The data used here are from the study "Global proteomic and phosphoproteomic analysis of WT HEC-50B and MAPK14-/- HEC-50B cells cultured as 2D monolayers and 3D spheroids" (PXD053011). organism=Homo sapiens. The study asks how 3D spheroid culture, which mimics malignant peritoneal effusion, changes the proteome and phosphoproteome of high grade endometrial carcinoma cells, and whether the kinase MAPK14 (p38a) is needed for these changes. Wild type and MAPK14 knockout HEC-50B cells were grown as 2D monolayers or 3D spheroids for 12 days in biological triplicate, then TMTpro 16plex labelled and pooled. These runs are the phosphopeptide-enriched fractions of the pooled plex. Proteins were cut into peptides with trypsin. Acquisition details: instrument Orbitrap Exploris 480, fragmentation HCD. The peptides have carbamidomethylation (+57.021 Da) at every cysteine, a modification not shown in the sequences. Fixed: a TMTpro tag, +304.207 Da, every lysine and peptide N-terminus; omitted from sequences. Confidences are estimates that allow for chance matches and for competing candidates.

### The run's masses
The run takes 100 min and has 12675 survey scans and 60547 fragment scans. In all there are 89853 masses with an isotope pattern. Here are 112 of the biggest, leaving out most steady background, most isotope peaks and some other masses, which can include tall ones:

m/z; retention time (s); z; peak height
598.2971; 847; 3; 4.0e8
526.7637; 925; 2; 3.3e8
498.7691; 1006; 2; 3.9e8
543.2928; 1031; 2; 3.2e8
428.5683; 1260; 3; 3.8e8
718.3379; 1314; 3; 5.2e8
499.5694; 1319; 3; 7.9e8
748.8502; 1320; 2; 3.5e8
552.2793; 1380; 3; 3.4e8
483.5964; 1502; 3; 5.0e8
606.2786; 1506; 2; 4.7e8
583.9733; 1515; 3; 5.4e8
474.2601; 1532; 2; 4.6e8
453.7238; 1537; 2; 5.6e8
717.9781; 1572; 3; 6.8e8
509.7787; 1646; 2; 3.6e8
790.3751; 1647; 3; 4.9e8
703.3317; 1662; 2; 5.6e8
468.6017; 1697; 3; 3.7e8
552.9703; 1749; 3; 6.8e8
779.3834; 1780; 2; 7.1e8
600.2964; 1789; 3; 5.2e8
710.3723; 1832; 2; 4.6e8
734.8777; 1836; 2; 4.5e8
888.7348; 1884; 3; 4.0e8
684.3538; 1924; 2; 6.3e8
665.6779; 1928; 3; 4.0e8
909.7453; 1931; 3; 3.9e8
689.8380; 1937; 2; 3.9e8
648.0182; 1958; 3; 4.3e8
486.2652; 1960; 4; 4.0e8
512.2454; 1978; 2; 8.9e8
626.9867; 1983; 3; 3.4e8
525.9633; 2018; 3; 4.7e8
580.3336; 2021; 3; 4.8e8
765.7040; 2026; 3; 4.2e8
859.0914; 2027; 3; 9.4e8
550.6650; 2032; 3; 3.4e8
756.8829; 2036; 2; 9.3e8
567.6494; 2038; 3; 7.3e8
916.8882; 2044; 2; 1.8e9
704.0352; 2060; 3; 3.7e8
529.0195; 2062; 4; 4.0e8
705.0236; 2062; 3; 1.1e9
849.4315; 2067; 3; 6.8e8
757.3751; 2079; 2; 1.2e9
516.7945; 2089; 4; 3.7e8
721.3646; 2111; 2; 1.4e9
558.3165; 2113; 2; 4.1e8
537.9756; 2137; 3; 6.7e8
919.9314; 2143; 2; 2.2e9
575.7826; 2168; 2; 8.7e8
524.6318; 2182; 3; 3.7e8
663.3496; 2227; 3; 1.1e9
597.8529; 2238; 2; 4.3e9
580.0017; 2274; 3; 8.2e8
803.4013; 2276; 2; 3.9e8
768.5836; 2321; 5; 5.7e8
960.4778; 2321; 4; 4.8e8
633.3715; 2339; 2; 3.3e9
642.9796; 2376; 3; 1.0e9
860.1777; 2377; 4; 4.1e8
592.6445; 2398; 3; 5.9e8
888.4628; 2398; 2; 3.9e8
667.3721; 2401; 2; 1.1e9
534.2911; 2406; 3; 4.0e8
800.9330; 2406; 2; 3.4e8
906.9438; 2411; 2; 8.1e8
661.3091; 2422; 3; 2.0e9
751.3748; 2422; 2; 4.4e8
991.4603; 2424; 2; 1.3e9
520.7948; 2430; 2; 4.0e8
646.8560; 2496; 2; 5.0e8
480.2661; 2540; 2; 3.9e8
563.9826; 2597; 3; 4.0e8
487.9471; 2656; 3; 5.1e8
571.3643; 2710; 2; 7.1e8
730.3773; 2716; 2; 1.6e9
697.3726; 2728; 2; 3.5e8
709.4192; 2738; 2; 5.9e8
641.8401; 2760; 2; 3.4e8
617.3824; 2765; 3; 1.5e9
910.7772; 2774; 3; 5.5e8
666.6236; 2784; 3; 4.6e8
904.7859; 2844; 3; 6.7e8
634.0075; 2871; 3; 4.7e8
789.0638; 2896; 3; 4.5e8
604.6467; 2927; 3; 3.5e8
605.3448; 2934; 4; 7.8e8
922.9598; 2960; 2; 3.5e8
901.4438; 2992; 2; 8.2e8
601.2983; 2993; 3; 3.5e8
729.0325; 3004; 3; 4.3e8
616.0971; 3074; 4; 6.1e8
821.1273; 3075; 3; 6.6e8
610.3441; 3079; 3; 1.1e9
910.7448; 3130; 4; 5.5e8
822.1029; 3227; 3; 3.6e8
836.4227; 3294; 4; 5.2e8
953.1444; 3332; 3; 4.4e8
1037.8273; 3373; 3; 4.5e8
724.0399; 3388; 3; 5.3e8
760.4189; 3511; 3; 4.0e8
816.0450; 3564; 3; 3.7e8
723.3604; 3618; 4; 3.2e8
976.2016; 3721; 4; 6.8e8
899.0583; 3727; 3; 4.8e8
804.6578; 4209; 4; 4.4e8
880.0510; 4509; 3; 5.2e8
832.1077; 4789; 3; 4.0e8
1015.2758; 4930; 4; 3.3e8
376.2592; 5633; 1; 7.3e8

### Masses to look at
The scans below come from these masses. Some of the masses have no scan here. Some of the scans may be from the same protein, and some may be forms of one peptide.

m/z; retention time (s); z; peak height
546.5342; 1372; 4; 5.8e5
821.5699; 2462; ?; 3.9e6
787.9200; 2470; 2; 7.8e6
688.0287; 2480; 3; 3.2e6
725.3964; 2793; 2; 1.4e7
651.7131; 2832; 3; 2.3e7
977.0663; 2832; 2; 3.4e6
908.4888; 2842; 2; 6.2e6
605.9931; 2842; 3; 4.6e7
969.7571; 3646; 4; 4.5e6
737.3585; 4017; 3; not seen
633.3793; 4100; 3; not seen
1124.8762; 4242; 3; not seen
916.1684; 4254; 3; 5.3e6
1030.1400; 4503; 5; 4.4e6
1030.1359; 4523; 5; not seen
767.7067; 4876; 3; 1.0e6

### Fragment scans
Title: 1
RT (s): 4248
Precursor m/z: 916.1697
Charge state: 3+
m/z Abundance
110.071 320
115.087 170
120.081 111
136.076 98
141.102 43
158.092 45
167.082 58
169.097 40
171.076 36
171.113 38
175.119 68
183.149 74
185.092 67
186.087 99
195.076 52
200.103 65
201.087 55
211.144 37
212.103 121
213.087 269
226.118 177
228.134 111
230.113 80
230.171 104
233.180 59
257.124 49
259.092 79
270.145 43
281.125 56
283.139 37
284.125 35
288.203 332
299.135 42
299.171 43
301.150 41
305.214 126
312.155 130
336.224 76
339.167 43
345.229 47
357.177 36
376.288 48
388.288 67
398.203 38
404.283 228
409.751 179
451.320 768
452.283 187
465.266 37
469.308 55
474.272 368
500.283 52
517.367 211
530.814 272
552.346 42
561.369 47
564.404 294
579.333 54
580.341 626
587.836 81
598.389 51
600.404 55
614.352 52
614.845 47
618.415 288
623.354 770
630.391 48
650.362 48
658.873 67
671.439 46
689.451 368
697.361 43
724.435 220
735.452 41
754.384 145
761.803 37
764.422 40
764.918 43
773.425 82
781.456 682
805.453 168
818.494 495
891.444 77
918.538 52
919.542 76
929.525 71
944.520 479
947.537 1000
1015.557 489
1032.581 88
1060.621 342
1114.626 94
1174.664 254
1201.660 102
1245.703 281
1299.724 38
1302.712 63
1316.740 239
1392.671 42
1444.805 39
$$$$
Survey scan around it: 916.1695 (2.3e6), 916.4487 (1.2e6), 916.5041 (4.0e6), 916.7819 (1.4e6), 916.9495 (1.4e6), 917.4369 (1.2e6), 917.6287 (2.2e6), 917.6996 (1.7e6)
Fragment annotation: 451.320 is y(1)+; 564.404 is y(2)+; 724.435 is y(3)+; 781.456 is y(4)+; 944.520 is y(5)+; 1015.557 is y(6)+; 1114.626 is y(7)+; 1201.660 is y(8)+; 1302.712 is y(9)+; 404.283 is b(1)+; 517.367 is b(2)+; 618.415 is b(3)+; 689.451 is b(4)+; 818.494 is b(5)+; 947.537 is b(6)+; 1060.621 is b(7)+; 1174.664 is b(8)+; 1245.703 is b(9)+; 1316.740 is b(10)+; 1444.805 is b(11)+; 764.422 is y(4)-NH3+; 600.404 is b(3)-H2O+; 671.439 is b(4)-H2O+; 929.525 is b(6)-H2O+; 1299.724 is b(10)-NH3+; 376.288 is a(1)+; 919.542 is a(6)+; 158.092 is int NA-CO; 171.113 is int VA; 186.087 is int NA; 200.103 is int AQ; 201.087 is int AE; 212.103 is int QT-H2O; 228.134 is int LN; 230.113 is int QT; 257.124 is int NAA; 259.092 is int EE; 283.139 is int AQT-H2O; 299.171 is int LNA; 301.150 is int AQT; 339.167 is int ELN-H2O; 357.177 is int ELN; 136.076 is imm(Y); 305.214 is whole tag
Potential peptides:
#1 VLTAEELNAAQTSVAYGCIK (99%)
Protein: Arginine--tRNA ligase, cytoplasmic (RARS1, P54136)

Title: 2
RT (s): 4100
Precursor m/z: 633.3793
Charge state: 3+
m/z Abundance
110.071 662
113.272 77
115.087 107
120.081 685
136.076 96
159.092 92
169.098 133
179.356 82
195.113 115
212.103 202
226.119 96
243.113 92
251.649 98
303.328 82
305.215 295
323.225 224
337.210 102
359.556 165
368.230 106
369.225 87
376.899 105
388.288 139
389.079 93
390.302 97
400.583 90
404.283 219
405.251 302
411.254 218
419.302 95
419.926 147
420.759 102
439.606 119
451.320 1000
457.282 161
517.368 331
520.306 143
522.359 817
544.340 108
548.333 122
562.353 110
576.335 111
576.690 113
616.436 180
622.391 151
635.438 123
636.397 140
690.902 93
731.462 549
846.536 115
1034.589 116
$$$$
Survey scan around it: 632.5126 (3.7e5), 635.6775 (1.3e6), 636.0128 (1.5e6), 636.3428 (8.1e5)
Fragment annotation: 451.320 is y(1)+; 522.359 is y(2)+; 635.438 is y(3)+; 846.536 is y(5)+; 404.283 is b(1)+; 517.368 is b(2)+; 616.436 is b(3)+; 731.462 is b(4)+; 1034.589 is b(7)-H2O+; 212.103 is int PN; 120.081 is imm(F); 305.215 is whole tag
Potential peptides:
#1 VIVDFSSPNIAK (98%)
Protein: Arginine--tRNA ligase, cytoplasmic (RARS1, P54136)

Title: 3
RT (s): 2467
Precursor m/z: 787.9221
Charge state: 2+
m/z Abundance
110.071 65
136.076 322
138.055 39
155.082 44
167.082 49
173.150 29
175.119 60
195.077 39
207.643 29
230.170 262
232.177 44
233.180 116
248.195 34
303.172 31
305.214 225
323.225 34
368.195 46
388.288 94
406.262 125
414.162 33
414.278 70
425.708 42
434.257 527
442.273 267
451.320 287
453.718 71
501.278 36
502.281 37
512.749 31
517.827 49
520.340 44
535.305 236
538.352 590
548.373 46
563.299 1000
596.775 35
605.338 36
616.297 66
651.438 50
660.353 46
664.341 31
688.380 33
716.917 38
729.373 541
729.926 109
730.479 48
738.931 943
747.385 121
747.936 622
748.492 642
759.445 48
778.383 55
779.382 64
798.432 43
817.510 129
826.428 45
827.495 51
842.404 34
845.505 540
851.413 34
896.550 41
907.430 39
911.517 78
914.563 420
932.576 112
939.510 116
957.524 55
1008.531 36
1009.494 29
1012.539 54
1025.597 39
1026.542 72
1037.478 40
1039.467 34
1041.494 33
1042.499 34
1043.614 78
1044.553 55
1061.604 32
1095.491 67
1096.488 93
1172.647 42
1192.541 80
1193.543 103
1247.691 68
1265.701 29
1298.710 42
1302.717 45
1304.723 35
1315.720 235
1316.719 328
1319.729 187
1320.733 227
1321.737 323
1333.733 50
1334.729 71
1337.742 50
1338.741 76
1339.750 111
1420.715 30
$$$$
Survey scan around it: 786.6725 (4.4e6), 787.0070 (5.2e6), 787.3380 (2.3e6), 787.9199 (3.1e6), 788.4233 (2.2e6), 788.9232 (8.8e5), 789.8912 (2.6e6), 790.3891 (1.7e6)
Fragment annotation: 451.320 is y(1)+; 538.352 is y(2)+; 651.438 is y(3)+; 748.492 is y(4)+; 1012.539 is y(6)+; 434.257 is b(1)+; 563.299 is b(2)+; 660.353 is b(3)+; 1037.478 is b(6)+; 520.340 is y(2)-H2O+; 730.479 is y(4)-H2O+; 817.510 is y(5)-H3PO4+; 914.563 is y(6)-H3PO4+; 1043.614 is y(7)-H3PO4+; 729.373 is b(4)-H3PO4+; 826.428 is b(5)-H3PO4+; 939.510 is b(6)-H3PO4+; 1026.542 is b(7)-H3PO4+; 406.262 is a(1)+; 535.305 is a(2)+; 1009.494 is a(6)+; 738.931 is precursor-H3PO4++; 305.214 is whole tag
Potential peptides:
#1 EEPS[+79.9663]PISK (99%)
Protein: Myocardin-related transcription factor B (MRTFB, Q9ULH7)

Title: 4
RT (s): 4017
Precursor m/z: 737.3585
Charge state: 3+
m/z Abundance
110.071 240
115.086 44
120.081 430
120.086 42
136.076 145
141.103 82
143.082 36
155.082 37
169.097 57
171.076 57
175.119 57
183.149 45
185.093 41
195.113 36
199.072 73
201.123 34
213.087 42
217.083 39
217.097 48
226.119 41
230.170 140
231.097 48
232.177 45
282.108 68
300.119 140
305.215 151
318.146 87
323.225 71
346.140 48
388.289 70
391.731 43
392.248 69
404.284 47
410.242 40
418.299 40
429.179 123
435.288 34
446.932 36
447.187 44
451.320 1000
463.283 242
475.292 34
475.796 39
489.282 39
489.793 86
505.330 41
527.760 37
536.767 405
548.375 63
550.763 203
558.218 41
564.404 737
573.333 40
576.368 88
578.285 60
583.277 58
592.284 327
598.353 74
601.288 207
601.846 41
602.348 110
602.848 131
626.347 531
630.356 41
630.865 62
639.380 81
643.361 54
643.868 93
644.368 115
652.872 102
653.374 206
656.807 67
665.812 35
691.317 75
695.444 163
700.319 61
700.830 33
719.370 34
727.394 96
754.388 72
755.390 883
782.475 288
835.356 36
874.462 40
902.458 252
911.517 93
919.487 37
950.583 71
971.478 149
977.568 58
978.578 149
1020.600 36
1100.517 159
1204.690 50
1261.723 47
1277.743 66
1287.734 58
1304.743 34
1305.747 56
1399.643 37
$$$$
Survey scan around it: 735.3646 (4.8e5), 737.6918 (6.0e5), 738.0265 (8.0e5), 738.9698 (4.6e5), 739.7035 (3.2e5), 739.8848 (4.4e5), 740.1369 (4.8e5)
Fragment annotation: 451.320 is y(1)+; 564.404 is y(2)+; 695.444 is y(3)+; 782.475 is y(4)+; 911.517 is y(5)+; 392.248 is b(1)+; 463.283 is b(2)+; 626.347 is b(3)+; 755.390 is b(4)+; 902.458 is b(5)+; 971.478 is b(6)-H3PO4+; 1100.517 is b(7)-H3PO4+; 435.288 is a(2)+; 598.353 is a(3)+; 727.394 is a(4)+; 874.462 is a(5)+; 199.072 is int ES-H2O; 213.087 is int ET-H2O; 217.083 is int ES; 231.097 is int ET; 120.081 is imm(F); 136.076 is imm(Y); 305.215 is whole tag
Potential peptides:
#1 SAYEFS[+79.9663]ETESMLK (98%)
Protein: Leukotriene A-4 hydrolase (LTA4H, P09960)

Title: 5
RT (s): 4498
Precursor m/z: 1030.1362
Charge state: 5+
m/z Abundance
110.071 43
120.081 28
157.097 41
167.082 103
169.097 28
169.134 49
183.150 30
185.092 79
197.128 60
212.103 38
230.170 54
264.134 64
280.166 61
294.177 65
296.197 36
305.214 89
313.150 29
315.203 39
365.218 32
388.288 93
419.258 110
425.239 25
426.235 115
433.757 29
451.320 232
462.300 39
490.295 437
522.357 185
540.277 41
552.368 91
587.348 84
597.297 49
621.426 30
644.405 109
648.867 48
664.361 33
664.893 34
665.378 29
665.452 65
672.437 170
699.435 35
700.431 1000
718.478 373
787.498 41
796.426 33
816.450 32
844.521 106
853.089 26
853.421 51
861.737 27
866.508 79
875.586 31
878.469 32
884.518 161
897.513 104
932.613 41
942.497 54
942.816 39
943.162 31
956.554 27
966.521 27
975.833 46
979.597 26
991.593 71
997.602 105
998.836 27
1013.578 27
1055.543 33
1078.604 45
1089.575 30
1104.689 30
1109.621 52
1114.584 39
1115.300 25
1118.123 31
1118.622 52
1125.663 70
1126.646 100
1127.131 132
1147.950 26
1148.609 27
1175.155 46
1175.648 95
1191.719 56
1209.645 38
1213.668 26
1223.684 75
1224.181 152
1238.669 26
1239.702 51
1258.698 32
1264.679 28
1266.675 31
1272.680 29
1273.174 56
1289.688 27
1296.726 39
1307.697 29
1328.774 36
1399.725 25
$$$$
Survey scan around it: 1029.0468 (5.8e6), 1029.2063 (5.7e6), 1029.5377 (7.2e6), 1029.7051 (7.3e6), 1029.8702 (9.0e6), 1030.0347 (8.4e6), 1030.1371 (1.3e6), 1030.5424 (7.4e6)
Fragment annotation: 451.320 is y(1)+; 522.357 is y(2)+; 621.426 is y(3)+; 718.478 is y(4)+; 942.497 is y(6)+; 1089.575 is y(7)+; 1289.688 is y(9)+; 1272.680 is y(20)++; 419.258 is b(1)+; 490.295 is b(2)+; 587.348 is b(3)+; 700.431 is b(4)+; 884.518 is b(6)+; 997.602 is b(7)+; 1125.663 is b(8)+; 1239.702 is b(9)+; 1296.726 is b(10)+; 1126.646 is b(16)++; 1175.155 is b(17)++; 787.498 is y(5)-H3PO4+; 844.521 is y(6)-H3PO4+; 991.593 is y(7)-H3PO4+; 1328.774 is y(10)-H3PO4+; 664.893 is y(10)-H3PO4++; 1223.684 is y(20)-H3PO4++; 866.508 is b(6)-H2O+; 979.597 is b(7)-H2O+; 1118.123 is b(16)-NH3++; 462.300 is a(2)+; 672.437 is a(4)+; 157.097 is int PS-CO; 167.082 is int PS-H2O; 169.097 is int AP; 169.134 is int PV-CO; 185.092 is int PS; 197.128 is int PV; 212.103 is int PN; 313.150 is int PNT; 426.235 is int PSLQ; 540.277 is int PSLQN; 597.297 is int PSLQNG; 644.405 is int PNK; 956.554 is int PNTPNK; 110.071 is imm(H); 120.081 is imm(F); 305.214 is whole tag; 1118.622 is b(16)-NH3++ iso1; 1175.648 is b(17)++ iso1; 1224.181 is y(20)-H3PO4++ iso1; 1273.174 is y(20)++ iso1
Potential peptides:
#1 NAPLPSLQNGPNTPNKPSS[+79.9663]PPPPQQFVVQHSLFGS[+79.9663]PVAK (60%)
#2 NAPLPSLQNGPNT[+79.9663]PNKPSSPPPPQQFVVQHSLFGS[+79.9663]PVAK (30%)
#3 NAPLPSLQNGPNTPNKPS[+79.9663]SPPPPQQFVVQHSLFGS[+79.9663]PVAK (5%)
Protein: Myocardin-related transcription factor B (MRTFB, Q9ULH7)

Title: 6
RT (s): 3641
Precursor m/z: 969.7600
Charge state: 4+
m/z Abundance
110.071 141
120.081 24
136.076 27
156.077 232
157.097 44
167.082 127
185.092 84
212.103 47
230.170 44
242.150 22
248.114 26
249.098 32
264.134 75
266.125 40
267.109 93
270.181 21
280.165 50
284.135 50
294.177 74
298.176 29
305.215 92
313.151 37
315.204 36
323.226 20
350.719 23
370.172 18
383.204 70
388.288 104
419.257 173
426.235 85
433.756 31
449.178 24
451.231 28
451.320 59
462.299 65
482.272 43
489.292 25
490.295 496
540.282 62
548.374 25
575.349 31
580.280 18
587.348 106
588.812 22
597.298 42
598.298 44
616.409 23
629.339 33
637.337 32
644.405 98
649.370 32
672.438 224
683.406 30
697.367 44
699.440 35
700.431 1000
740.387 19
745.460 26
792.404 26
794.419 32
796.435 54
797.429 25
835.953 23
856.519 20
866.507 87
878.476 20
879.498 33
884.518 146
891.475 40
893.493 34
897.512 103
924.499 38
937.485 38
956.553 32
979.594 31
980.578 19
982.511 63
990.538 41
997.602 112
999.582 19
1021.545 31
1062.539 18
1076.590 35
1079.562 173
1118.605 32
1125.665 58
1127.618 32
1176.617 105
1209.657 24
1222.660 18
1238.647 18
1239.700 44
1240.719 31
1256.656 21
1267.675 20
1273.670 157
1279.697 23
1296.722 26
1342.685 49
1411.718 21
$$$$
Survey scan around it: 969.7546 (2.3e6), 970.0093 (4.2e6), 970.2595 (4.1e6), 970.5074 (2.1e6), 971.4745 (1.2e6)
Fragment annotation: 156.077 is y(1)+; 284.135 is y(2)+; 383.204 is y(3)+; 482.272 is y(4)+; 629.339 is y(5)+; 982.511 is y(8)+; 1079.562 is y(9)+; 540.282 is y(9)++; 1176.617 is y(10)+; 588.812 is y(10)++; 1273.670 is y(11)+; 637.337 is y(11)++; 419.257 is b(1)+; 490.295 is b(2)+; 587.348 is b(3)+; 700.431 is b(4)+; 884.518 is b(6)+; 997.602 is b(7)+; 1125.665 is b(8)+; 1239.700 is b(9)+; 1296.722 is b(10)+; 266.125 is y(2)-H2O+; 267.109 is y(2)-NH3+; 1062.539 is y(9)-NH3+; 1342.685 is y(12)-H3PO4+; 683.406 is b(4)-NH3+; 866.507 is b(6)-H2O+; 979.594 is b(7)-H2O+; 980.578 is b(7)-NH3+; 1279.697 is b(10)-NH3+; 462.299 is a(2)+; 672.438 is a(4)+; 856.519 is a(6)+; 157.097 is int PS-CO; 167.082 is int PS-H2O; 185.092 is int PS; 212.103 is int PN; 242.150 is int LQ; 280.165 is int LPS-H2O; 298.176 is int LPS; 313.151 is int PNT; 370.172 is int GPNT; 426.235 is int PSLQ; 451.231 is int PPQQ; 597.298 is int PSLQNG; 598.298 is int PPQQF; 644.405 is int PNK; 697.367 is int PPQQFV; 956.553 is int PNTPNK; 110.071 is imm(H); 120.081 is imm(F); 305.215 is whole tag
Potential peptides:
#1 NAPLPSLQNGPNTPNKPSS[+79.9663]PPPPQQFVVQH (75%)
#2 NAPLPSLQNGPNT[+79.9663]PNKPSSPPPPQQFVVQH (10%)
#3 NAPLPSLQNGPNTPNKPS[+79.9663]SPPPPQQFVVQH (10%)
Protein: Myocardin-related transcription factor B (MRTFB, Q9ULH7)

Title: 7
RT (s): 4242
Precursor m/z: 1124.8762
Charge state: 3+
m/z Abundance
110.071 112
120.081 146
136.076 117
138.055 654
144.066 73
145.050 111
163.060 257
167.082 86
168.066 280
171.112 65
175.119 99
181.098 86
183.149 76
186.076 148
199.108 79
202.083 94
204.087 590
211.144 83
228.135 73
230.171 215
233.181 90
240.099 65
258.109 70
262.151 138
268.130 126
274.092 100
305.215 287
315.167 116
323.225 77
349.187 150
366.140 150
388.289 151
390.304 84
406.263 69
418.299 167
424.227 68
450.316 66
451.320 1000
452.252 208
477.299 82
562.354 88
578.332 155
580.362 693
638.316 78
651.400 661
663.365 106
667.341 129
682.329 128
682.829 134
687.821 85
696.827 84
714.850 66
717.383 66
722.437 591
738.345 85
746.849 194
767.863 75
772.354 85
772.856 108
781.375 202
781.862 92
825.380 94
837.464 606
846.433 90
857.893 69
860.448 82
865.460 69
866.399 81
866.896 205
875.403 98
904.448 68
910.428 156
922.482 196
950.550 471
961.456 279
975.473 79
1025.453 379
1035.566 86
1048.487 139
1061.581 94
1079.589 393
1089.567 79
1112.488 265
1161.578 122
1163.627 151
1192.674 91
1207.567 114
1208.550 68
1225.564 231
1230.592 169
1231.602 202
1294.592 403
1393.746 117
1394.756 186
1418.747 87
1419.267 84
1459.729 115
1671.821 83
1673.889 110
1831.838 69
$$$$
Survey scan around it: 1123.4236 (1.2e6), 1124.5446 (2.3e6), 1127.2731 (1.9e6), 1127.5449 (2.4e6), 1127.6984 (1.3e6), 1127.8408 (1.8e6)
Fragment annotation: 451.320 is y(1)+; 580.362 is y(2)+; 651.400 is y(3)+; 722.437 is y(4)+; 837.464 is y(5)+; 950.550 is y(6)+; 1079.589 is y(7)+; 1192.674 is y(8)+; 1393.746 is y(10)+; 1231.602 is y(20)++; 452.252 is b(1)+; 667.341 is b(3)+; 910.428 is b(5)+; 1025.453 is b(6)+; 1112.488 is b(7)+; 1225.564 is b(8)+; 562.354 is y(2)-H2O+; 1061.581 is y(7)-H2O+; 717.383 is b(4)-CH4SO+; 846.433 is b(5)-CH4SO+; 961.456 is b(6)-CH4SO+; 1048.487 is b(7)-CH4SO+; 1161.578 is b(8)-CH4SO+; 1207.567 is b(8)-H2O+; 1208.550 is b(8)-NH3+; 1294.592 is b(9)-H3PO4+; 171.112 is int PT-CO; 181.098 is int PT-H2O; 199.108 is int PT; 202.083 is int SN; 228.135 is int NL; 258.109 is int DAA; 315.167 is int LSN; 305.215 is whole tag; 1394.756 is y(10)+ iso1
Potential peptides:
#1 M[+15.9949]TNNEDSLS[+79.9663]PTSSTLSNLELDAAEK picked at isotope +1 (90%)
Protein: Myocardin-related transcription factor B (MRTFB, Q9ULH7)

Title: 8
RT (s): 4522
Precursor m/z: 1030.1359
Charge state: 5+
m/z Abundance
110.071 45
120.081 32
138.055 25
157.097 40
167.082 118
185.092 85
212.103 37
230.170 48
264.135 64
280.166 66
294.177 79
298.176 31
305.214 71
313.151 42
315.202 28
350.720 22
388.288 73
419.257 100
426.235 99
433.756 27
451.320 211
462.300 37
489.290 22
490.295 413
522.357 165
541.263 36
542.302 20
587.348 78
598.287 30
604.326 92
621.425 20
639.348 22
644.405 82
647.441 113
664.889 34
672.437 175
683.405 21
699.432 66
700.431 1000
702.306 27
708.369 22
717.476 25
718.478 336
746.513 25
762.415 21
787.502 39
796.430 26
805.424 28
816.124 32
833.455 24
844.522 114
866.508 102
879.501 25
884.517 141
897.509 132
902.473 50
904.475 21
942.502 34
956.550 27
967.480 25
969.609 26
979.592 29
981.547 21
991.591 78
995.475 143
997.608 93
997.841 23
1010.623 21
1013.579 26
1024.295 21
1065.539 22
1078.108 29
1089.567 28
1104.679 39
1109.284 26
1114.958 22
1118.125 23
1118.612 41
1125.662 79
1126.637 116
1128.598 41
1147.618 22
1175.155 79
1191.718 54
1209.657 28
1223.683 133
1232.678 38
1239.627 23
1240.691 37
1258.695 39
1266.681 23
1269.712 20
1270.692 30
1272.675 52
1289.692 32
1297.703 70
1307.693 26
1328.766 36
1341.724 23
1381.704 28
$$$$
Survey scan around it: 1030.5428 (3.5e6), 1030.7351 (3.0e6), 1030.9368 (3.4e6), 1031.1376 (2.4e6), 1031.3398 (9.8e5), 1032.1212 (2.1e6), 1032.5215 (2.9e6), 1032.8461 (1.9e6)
Fragment annotation: 451.320 is y(1)+; 522.357 is y(2)+; 621.425 is y(3)+; 718.478 is y(4)+; 942.502 is y(6)+; 1089.567 is y(7)+; 1289.692 is y(9)+; 1272.675 is y(20)++; 419.257 is b(1)+; 490.295 is b(2)+; 587.348 is b(3)+; 700.431 is b(4)+; 884.517 is b(6)+; 997.608 is b(7)+; 1125.662 is b(8)+; 1126.637 is b(16)++; 1175.155 is b(17)++; 787.502 is y(5)-H3PO4+; 844.522 is y(6)-H3PO4+; 991.591 is y(7)-H3PO4+; 1104.679 is y(8)-H3PO4+; 1328.766 is y(10)-H3PO4+; 664.889 is y(10)-H3PO4++; 1078.108 is y(17)-H3PO4++; 1223.683 is y(20)-H3PO4++; 683.405 is b(4)-NH3+; 866.508 is b(6)-H2O+; 979.592 is b(7)-H2O+; 1118.125 is b(16)-NH3++; 462.300 is a(2)+; 672.437 is a(4)+; 969.609 is a(7)+; 157.097 is int PS-CO; 167.082 is int PS-H2O; 185.092 is int PS; 212.103 is int PN; 280.166 is int LPS-H2O; 298.176 is int LPS; 313.151 is int PNT; 426.235 is int PSLQ; 644.405 is int PNK; 956.550 is int PNTPNK; 110.071 is imm(H); 120.081 is imm(F); 305.214 is whole tag
Potential peptides:
#1 NAPLPSLQNGPNTPNKPSS[+79.9663]PPPPQQFVVQHSLFGS[+79.9663]PVAK (60%)
#2 NAPLPSLQNGPNT[+79.9663]PNKPSSPPPPQQFVVQHSLFGS[+79.9663]PVAK (20%)
#3 NAPLPSLQNGPNTPNKPS[+79.9663]SPPPPQQFVVQHSLFGS[+79.9663]PVAK (5%)
Protein: Myocardin-related transcription factor B (MRTFB, Q9ULH7)

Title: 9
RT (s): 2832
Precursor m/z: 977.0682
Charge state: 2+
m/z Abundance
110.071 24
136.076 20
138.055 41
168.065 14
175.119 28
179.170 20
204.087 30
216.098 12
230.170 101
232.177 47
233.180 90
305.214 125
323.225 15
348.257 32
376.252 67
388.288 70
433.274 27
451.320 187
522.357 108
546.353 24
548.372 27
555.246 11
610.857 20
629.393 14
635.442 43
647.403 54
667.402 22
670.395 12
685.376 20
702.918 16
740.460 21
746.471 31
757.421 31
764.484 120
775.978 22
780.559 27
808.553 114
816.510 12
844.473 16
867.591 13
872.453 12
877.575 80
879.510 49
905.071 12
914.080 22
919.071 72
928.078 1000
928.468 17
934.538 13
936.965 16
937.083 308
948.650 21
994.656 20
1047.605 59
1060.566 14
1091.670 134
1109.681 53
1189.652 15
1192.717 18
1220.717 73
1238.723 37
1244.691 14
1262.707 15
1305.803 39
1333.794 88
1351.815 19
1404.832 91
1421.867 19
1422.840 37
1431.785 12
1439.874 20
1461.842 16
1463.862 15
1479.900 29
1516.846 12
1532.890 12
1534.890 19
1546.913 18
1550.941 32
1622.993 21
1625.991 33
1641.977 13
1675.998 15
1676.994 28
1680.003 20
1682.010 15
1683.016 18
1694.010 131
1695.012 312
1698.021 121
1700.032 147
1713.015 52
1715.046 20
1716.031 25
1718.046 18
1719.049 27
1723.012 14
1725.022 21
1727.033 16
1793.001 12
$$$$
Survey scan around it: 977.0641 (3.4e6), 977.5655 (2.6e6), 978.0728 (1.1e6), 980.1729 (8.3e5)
Fragment annotation: 451.320 is y(1)+; 522.357 is y(2)+; 635.442 is y(3)+; 764.484 is y(4)+; 879.510 is y(5)+; 376.252 is b(1)+; 808.553 is b(2)+; 1189.652 is b(5)+; 1431.785 is b(7)+; 746.471 is y(4)-H2O+; 1047.605 is y(7)-H3PO4+; 1479.900 is y(8)-H3PO4+; 740.460 is y(8)-H3PO4++; 877.575 is b(3)-H3PO4+; 1091.670 is b(5)-H3PO4+; 1220.717 is b(6)-H3PO4+; 610.857 is b(6)-H3PO4++; 1333.794 is b(7)-H3PO4+; 667.402 is b(7)-H3PO4++; 1404.832 is b(8)-H3PO4+; 702.918 is b(8)-H3PO4++; 348.257 is a(1)+; 780.559 is a(2)+; 928.078 is precursor-H3PO4++; 305.214 is whole tag
Potential peptides:
#1 AKS[+79.9663]VDEIAK (99%)
Protein: Protein FAM83G (FAM83G, A6ND36)

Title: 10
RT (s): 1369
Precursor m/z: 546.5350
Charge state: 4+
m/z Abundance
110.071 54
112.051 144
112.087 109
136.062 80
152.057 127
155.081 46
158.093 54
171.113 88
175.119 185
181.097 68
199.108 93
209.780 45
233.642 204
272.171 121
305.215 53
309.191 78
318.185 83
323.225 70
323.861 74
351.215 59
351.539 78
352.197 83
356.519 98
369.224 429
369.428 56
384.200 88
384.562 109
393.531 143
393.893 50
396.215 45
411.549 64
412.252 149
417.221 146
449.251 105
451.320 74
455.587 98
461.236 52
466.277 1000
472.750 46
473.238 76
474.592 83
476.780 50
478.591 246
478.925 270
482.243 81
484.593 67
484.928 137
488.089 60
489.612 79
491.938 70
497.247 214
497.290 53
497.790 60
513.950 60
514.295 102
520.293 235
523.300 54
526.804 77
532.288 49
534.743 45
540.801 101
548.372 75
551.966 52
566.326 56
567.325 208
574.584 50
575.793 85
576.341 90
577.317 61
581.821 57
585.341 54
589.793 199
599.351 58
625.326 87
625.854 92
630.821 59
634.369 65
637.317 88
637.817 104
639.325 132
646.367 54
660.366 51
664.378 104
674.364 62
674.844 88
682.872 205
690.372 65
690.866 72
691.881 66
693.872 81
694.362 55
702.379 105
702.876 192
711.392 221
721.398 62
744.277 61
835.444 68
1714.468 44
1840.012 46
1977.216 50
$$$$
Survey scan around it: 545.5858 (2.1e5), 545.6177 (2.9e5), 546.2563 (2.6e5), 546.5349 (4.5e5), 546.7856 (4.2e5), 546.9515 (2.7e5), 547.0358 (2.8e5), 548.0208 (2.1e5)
Fragment annotation: 175.119 is y(1)+; 272.171 is y(2)+; 369.224 is y(3)+; 466.277 is y(4)+; 233.642 is y(4)++; 567.325 is y(5)+; 664.378 is y(6)+; 721.398 is y(7)+; 835.444 is y(8)+; 461.236 is b(4)++; 589.793 is b(6)++; 393.531 is b(6)+++; 639.325 is b(7)++; 674.844 is b(8)++; 158.093 is y(1)-NH3+; 351.215 is y(3)-H2O+; 352.197 is y(3)-NH3+; 449.251 is y(4)-NH3+; 646.367 is y(6)-H2O+; 412.252 is b(4)-H3PO4++; 540.801 is b(6)-H3PO4++; 625.854 is b(8)-H3PO4++; 682.872 is b(9)-H3PO4++; 711.392 is b(10)-H3PO4++; 155.081 is int GP; 171.113 is int VA; 181.097 is int PT-H2O; 199.108 is int PT; 110.071 is imm(H); 112.087 is imm(R-NH3); 305.215 is whole tag
Potential peptides:
#1 RRHS[+79.9663]EQVANGPTPPPR (99%)
Protein: Protein FAM83G (FAM83G, A6ND36)

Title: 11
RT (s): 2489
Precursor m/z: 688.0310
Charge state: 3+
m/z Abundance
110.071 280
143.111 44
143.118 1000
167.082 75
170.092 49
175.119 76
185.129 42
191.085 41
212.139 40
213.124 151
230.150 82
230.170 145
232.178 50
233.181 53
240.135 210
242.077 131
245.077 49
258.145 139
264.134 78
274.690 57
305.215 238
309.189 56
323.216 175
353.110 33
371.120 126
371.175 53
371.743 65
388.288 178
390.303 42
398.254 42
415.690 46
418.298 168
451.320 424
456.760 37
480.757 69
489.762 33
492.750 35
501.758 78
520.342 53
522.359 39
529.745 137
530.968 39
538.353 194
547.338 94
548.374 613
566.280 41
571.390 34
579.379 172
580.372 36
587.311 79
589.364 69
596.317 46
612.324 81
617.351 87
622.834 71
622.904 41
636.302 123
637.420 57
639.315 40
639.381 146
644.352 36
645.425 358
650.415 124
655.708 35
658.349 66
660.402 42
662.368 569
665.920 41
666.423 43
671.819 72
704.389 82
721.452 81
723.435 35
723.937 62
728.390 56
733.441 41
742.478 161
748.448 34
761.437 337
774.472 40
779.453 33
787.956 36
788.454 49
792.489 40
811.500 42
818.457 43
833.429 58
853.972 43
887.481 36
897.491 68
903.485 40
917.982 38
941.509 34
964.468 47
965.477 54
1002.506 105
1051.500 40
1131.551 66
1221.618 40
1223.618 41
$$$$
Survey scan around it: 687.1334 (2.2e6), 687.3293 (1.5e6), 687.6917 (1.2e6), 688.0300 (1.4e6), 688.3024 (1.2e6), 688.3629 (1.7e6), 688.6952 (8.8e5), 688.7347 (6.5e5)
Fragment annotation: 451.320 is y(1)+; 548.374 is y(2)+; 274.690 is y(2)++; 645.425 is y(3)+; 323.216 is y(3)++; 305.215 is whole tag
Potential peptides:
#1 RPLAS[+79.9663]MS[+79.9663]LPPPK (90%)
Protein: Sperm microtubule associated protein 2 (SPMAP2, Q9P2T0)

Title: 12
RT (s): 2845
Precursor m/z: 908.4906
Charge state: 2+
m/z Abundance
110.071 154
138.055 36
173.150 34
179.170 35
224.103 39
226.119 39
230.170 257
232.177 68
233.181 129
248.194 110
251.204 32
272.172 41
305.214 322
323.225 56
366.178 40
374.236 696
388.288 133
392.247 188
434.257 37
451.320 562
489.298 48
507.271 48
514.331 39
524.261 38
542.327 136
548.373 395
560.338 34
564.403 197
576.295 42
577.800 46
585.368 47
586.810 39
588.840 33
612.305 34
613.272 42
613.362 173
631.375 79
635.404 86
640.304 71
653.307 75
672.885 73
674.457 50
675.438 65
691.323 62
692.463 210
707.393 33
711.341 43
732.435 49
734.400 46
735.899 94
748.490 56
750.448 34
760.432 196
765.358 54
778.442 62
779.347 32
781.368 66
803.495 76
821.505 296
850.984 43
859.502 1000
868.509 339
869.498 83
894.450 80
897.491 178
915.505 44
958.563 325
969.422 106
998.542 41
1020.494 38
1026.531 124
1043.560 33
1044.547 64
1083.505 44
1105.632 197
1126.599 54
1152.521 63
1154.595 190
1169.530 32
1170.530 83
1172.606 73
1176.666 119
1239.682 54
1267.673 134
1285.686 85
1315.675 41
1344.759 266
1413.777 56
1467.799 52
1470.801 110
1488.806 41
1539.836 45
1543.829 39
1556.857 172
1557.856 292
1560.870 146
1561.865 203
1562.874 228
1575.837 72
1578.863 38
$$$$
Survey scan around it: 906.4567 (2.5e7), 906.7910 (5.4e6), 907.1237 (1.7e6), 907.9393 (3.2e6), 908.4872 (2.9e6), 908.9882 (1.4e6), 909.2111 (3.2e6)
Fragment annotation: 451.320 is y(1)+; 564.403 is y(2)+; 692.463 is y(3)+; 821.505 is y(4)+; 958.563 is y(5)+; 1105.632 is y(6)+; 1176.666 is y(7)+; 588.840 is y(7)++; 1344.759 is y(9)+; 672.885 is y(9)++; 640.304 is b(3)+; 711.341 is b(4)+; 674.457 is y(3)-H2O+; 675.438 is y(3)-NH3+; 803.495 is y(4)-H2O+; 542.327 is b(3)-H3PO4+; 613.362 is b(4)-H3PO4+; 760.432 is b(5)-H3PO4+; 897.491 is b(6)-H3PO4+; 1026.531 is b(7)-H3PO4+; 1154.595 is b(8)-H3PO4+; 577.800 is b(8)-H3PO4++; 1267.673 is b(9)-H3PO4+; 612.305 is a(3)+; 859.502 is precursor-H3PO4++; 524.261 is int PAAFH; 653.307 is int PAAFHE; 110.071 is imm(H); 305.214 is whole tag
Potential peptides:
#1 S[+79.9663]PAAFHEQIK (99%)
Protein: Myocardin-related transcription factor B (MRTFB, Q9ULH7)

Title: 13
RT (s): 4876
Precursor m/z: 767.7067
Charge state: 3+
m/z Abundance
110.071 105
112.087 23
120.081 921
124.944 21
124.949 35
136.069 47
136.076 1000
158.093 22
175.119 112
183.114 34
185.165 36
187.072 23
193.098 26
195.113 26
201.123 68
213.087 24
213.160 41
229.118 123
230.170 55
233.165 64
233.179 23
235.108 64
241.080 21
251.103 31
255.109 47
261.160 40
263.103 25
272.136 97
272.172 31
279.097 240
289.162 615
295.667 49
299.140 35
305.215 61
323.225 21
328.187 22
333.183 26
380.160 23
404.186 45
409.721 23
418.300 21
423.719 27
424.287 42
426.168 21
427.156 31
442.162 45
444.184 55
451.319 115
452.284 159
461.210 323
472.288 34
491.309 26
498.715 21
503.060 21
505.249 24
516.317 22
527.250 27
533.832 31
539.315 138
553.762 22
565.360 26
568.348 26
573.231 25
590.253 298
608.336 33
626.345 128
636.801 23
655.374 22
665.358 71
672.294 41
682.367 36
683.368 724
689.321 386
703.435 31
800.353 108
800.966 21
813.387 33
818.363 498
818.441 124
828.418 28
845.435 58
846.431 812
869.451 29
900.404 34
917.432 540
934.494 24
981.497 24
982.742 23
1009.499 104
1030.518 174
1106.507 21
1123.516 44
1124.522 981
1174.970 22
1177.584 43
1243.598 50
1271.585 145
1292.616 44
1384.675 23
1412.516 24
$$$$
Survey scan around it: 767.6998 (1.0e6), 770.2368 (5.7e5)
Fragment annotation: 175.119 is y(1)+; 289.162 is y(2)+; 404.186 is y(3)+; 461.210 is y(4)+; 590.253 is y(5)+; 689.321 is y(6)+; 818.363 is y(7)+; 917.432 is y(8)+; 1030.518 is y(9)+; 1177.584 is y(10)+; 1292.616 is y(11)+; 452.284 is b(1)+; 539.315 is b(2)+; 626.345 is b(3)+; 683.368 is b(4)+; 846.431 is b(5)+; 1009.499 is b(6)+; 1124.522 is b(7)+; 1271.585 is b(8)+; 1384.675 is b(9)+; 158.093 is y(1)-NH3+; 272.136 is y(2)-NH3+; 444.184 is y(4)-NH3+; 573.231 is y(5)-NH3+; 672.294 is y(6)-NH3+; 800.353 is y(7)-H2O+; 900.404 is y(8)-NH3+; 608.336 is b(3)-H2O+; 665.358 is b(4)-H2O+; 828.418 is b(5)-H2O+; 1106.507 is b(7)-H2O+; 424.287 is a(1)+; 655.374 is a(4)+; 818.441 is a(5)+; 981.497 is a(6)+; 1243.598 is a(8)+; 185.165 is int LV-CO; 187.072 is int EG; 201.123 is int VE-CO; 213.160 is int LV; 229.118 is int VE; 233.165 is int FL-CO; 235.108 is int DF-CO; 251.103 is int YD-CO; 261.160 is int FL; 263.103 is int DF; 279.097 is int YD; 328.187 is int VEV; 426.168 is int YDF; 442.162 is int YYD; 112.087 is imm(R-NH3); 120.081 is imm(F); 136.076 is imm(Y); 305.215 is whole tag
Potential peptides:
#1 FSSGYYDFLVEVEGDNR (99%)
Protein: Dolichyl-diphosphooligosaccharide--protein glycosyltransferase subunit 2 (RPN2, P04844)

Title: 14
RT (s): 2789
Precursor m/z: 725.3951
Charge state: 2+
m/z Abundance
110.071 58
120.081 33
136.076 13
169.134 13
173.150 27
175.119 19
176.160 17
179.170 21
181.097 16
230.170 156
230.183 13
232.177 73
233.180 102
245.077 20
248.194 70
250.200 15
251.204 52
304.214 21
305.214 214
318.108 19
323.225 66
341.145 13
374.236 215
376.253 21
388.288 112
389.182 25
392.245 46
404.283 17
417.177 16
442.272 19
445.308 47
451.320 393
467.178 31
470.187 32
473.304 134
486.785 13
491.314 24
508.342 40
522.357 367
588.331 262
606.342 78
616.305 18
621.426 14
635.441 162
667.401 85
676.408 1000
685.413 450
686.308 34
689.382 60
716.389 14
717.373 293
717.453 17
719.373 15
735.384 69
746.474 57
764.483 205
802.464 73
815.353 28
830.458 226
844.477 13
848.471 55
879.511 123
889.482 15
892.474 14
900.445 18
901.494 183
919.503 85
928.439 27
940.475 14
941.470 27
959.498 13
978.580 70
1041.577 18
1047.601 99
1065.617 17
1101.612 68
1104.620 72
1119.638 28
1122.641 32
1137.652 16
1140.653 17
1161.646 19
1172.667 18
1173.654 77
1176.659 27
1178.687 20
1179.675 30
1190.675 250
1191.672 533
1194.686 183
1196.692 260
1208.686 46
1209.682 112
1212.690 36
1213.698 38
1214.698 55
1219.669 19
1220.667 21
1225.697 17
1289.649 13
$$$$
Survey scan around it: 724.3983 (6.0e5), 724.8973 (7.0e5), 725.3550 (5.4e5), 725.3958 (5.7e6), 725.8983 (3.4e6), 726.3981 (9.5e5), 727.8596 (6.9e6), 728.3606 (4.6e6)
Relative to scan 9, this peptide measures about 503.35 Da lighter. The peaks in common include that scan's y(1)+, y(2)+, y(3)+, y(4)+ and y(5)+. Shifted by that mass: scan 9's b(5)+ to 686.308 (b(3)+ here), b(7)+ to 928.439 (b(5)+ here).
Fragment annotation: 451.320 is y(1)+; 522.357 is y(2)+; 635.441 is y(3)+; 764.483 is y(4)+; 879.511 is y(5)+; 978.580 is y(6)+; 686.308 is b(3)+; 815.353 is b(4)+; 928.439 is b(5)+; 746.474 is y(4)-H2O+; 374.236 is y(4)-NH3++; 473.304 is b(2)-H3PO4+; 588.331 is b(3)-H3PO4+; 717.373 is b(4)-H3PO4+; 830.458 is b(5)-H3PO4+; 901.494 is b(6)-H3PO4+; 900.445 is a(5)+; 676.408 is precursor-H3PO4++; 716.389 is precursor-H2O++; 245.077 is int DE; 305.214 is whole tag
Potential peptides:
#1 S[+79.9663]VDEIAK (99%)
Protein: Protein FAM83G (FAM83G, A6ND36)

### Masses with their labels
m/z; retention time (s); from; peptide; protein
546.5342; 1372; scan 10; RRHS[+79.9663]EQVANGPTPPPR; FAM83G
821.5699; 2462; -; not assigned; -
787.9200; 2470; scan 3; EEPS[+79.9663]PISK; MRTFB
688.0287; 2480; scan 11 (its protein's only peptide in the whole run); RPLAS[+79.9663]MS[+79.9663]LPPPK; SPMAP2 (rests on one peptide)
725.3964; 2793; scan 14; S[+79.9663]VDEIAK; FAM83G
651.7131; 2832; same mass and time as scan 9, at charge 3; AKS[+79.9663]VDEIAK; FAM83G
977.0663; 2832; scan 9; AKS[+79.9663]VDEIAK; FAM83G
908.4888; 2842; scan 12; S[+79.9663]PAAFHEQIK; MRTFB
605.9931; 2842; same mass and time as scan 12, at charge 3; S[+79.9663]PAAFHEQIK; MRTFB
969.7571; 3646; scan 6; NAPLPSLQNGPNTPNKPSS[+79.9663]PPPPQQFVVQH (site uncertain); MRTFB
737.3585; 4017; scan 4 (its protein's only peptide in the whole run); SAYEFS[+79.9663]ETESMLK; LTA4H (rests on one peptide)
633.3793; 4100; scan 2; VIVDFSSPNIAK; RARS1
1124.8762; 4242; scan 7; M[+15.9949]TNNEDSLS[+79.9663]PTSSTLSNLELDAAEK picked at isotope +1; MRTFB
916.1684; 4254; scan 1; VLTAEELNAAQTSVAYGCIK; RARS1
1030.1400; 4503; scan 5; NAPLPSLQNGPNTPNKPSS[+79.9663]PPPPQQFVVQHSLFGS[+79.9663]PVAK (site uncertain); MRTFB
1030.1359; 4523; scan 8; NAPLPSLQNGPNTPNKPSS[+79.9663]PPPPQQFVVQHSLFGS[+79.9663]PVAK (site uncertain); MRTFB
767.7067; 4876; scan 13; FSSGYYDFLVEVEGDNR; RPN2

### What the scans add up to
- Scans 1 and 2: 2 peptides of Arginine--tRNA ligase, cytoplasmic (RARS1, P54136). These scans cover residues 194-205 and 485-504 of its 660 residues.
- Scans 3, 5, 6, 7, 8 and 12: 5 peptides of Myocardin-related transcription factor B (MRTFB, Q9ULH7). These scans cover residues 66-75, 535-559, 829-867 and 918-925 of its 1088 residues.
- Scans 9, 10 and 14: 3 peptides of Protein FAM83G (FAM83G, A6ND36). These scans cover residues 354-362 and 631-646 of its 823 residues.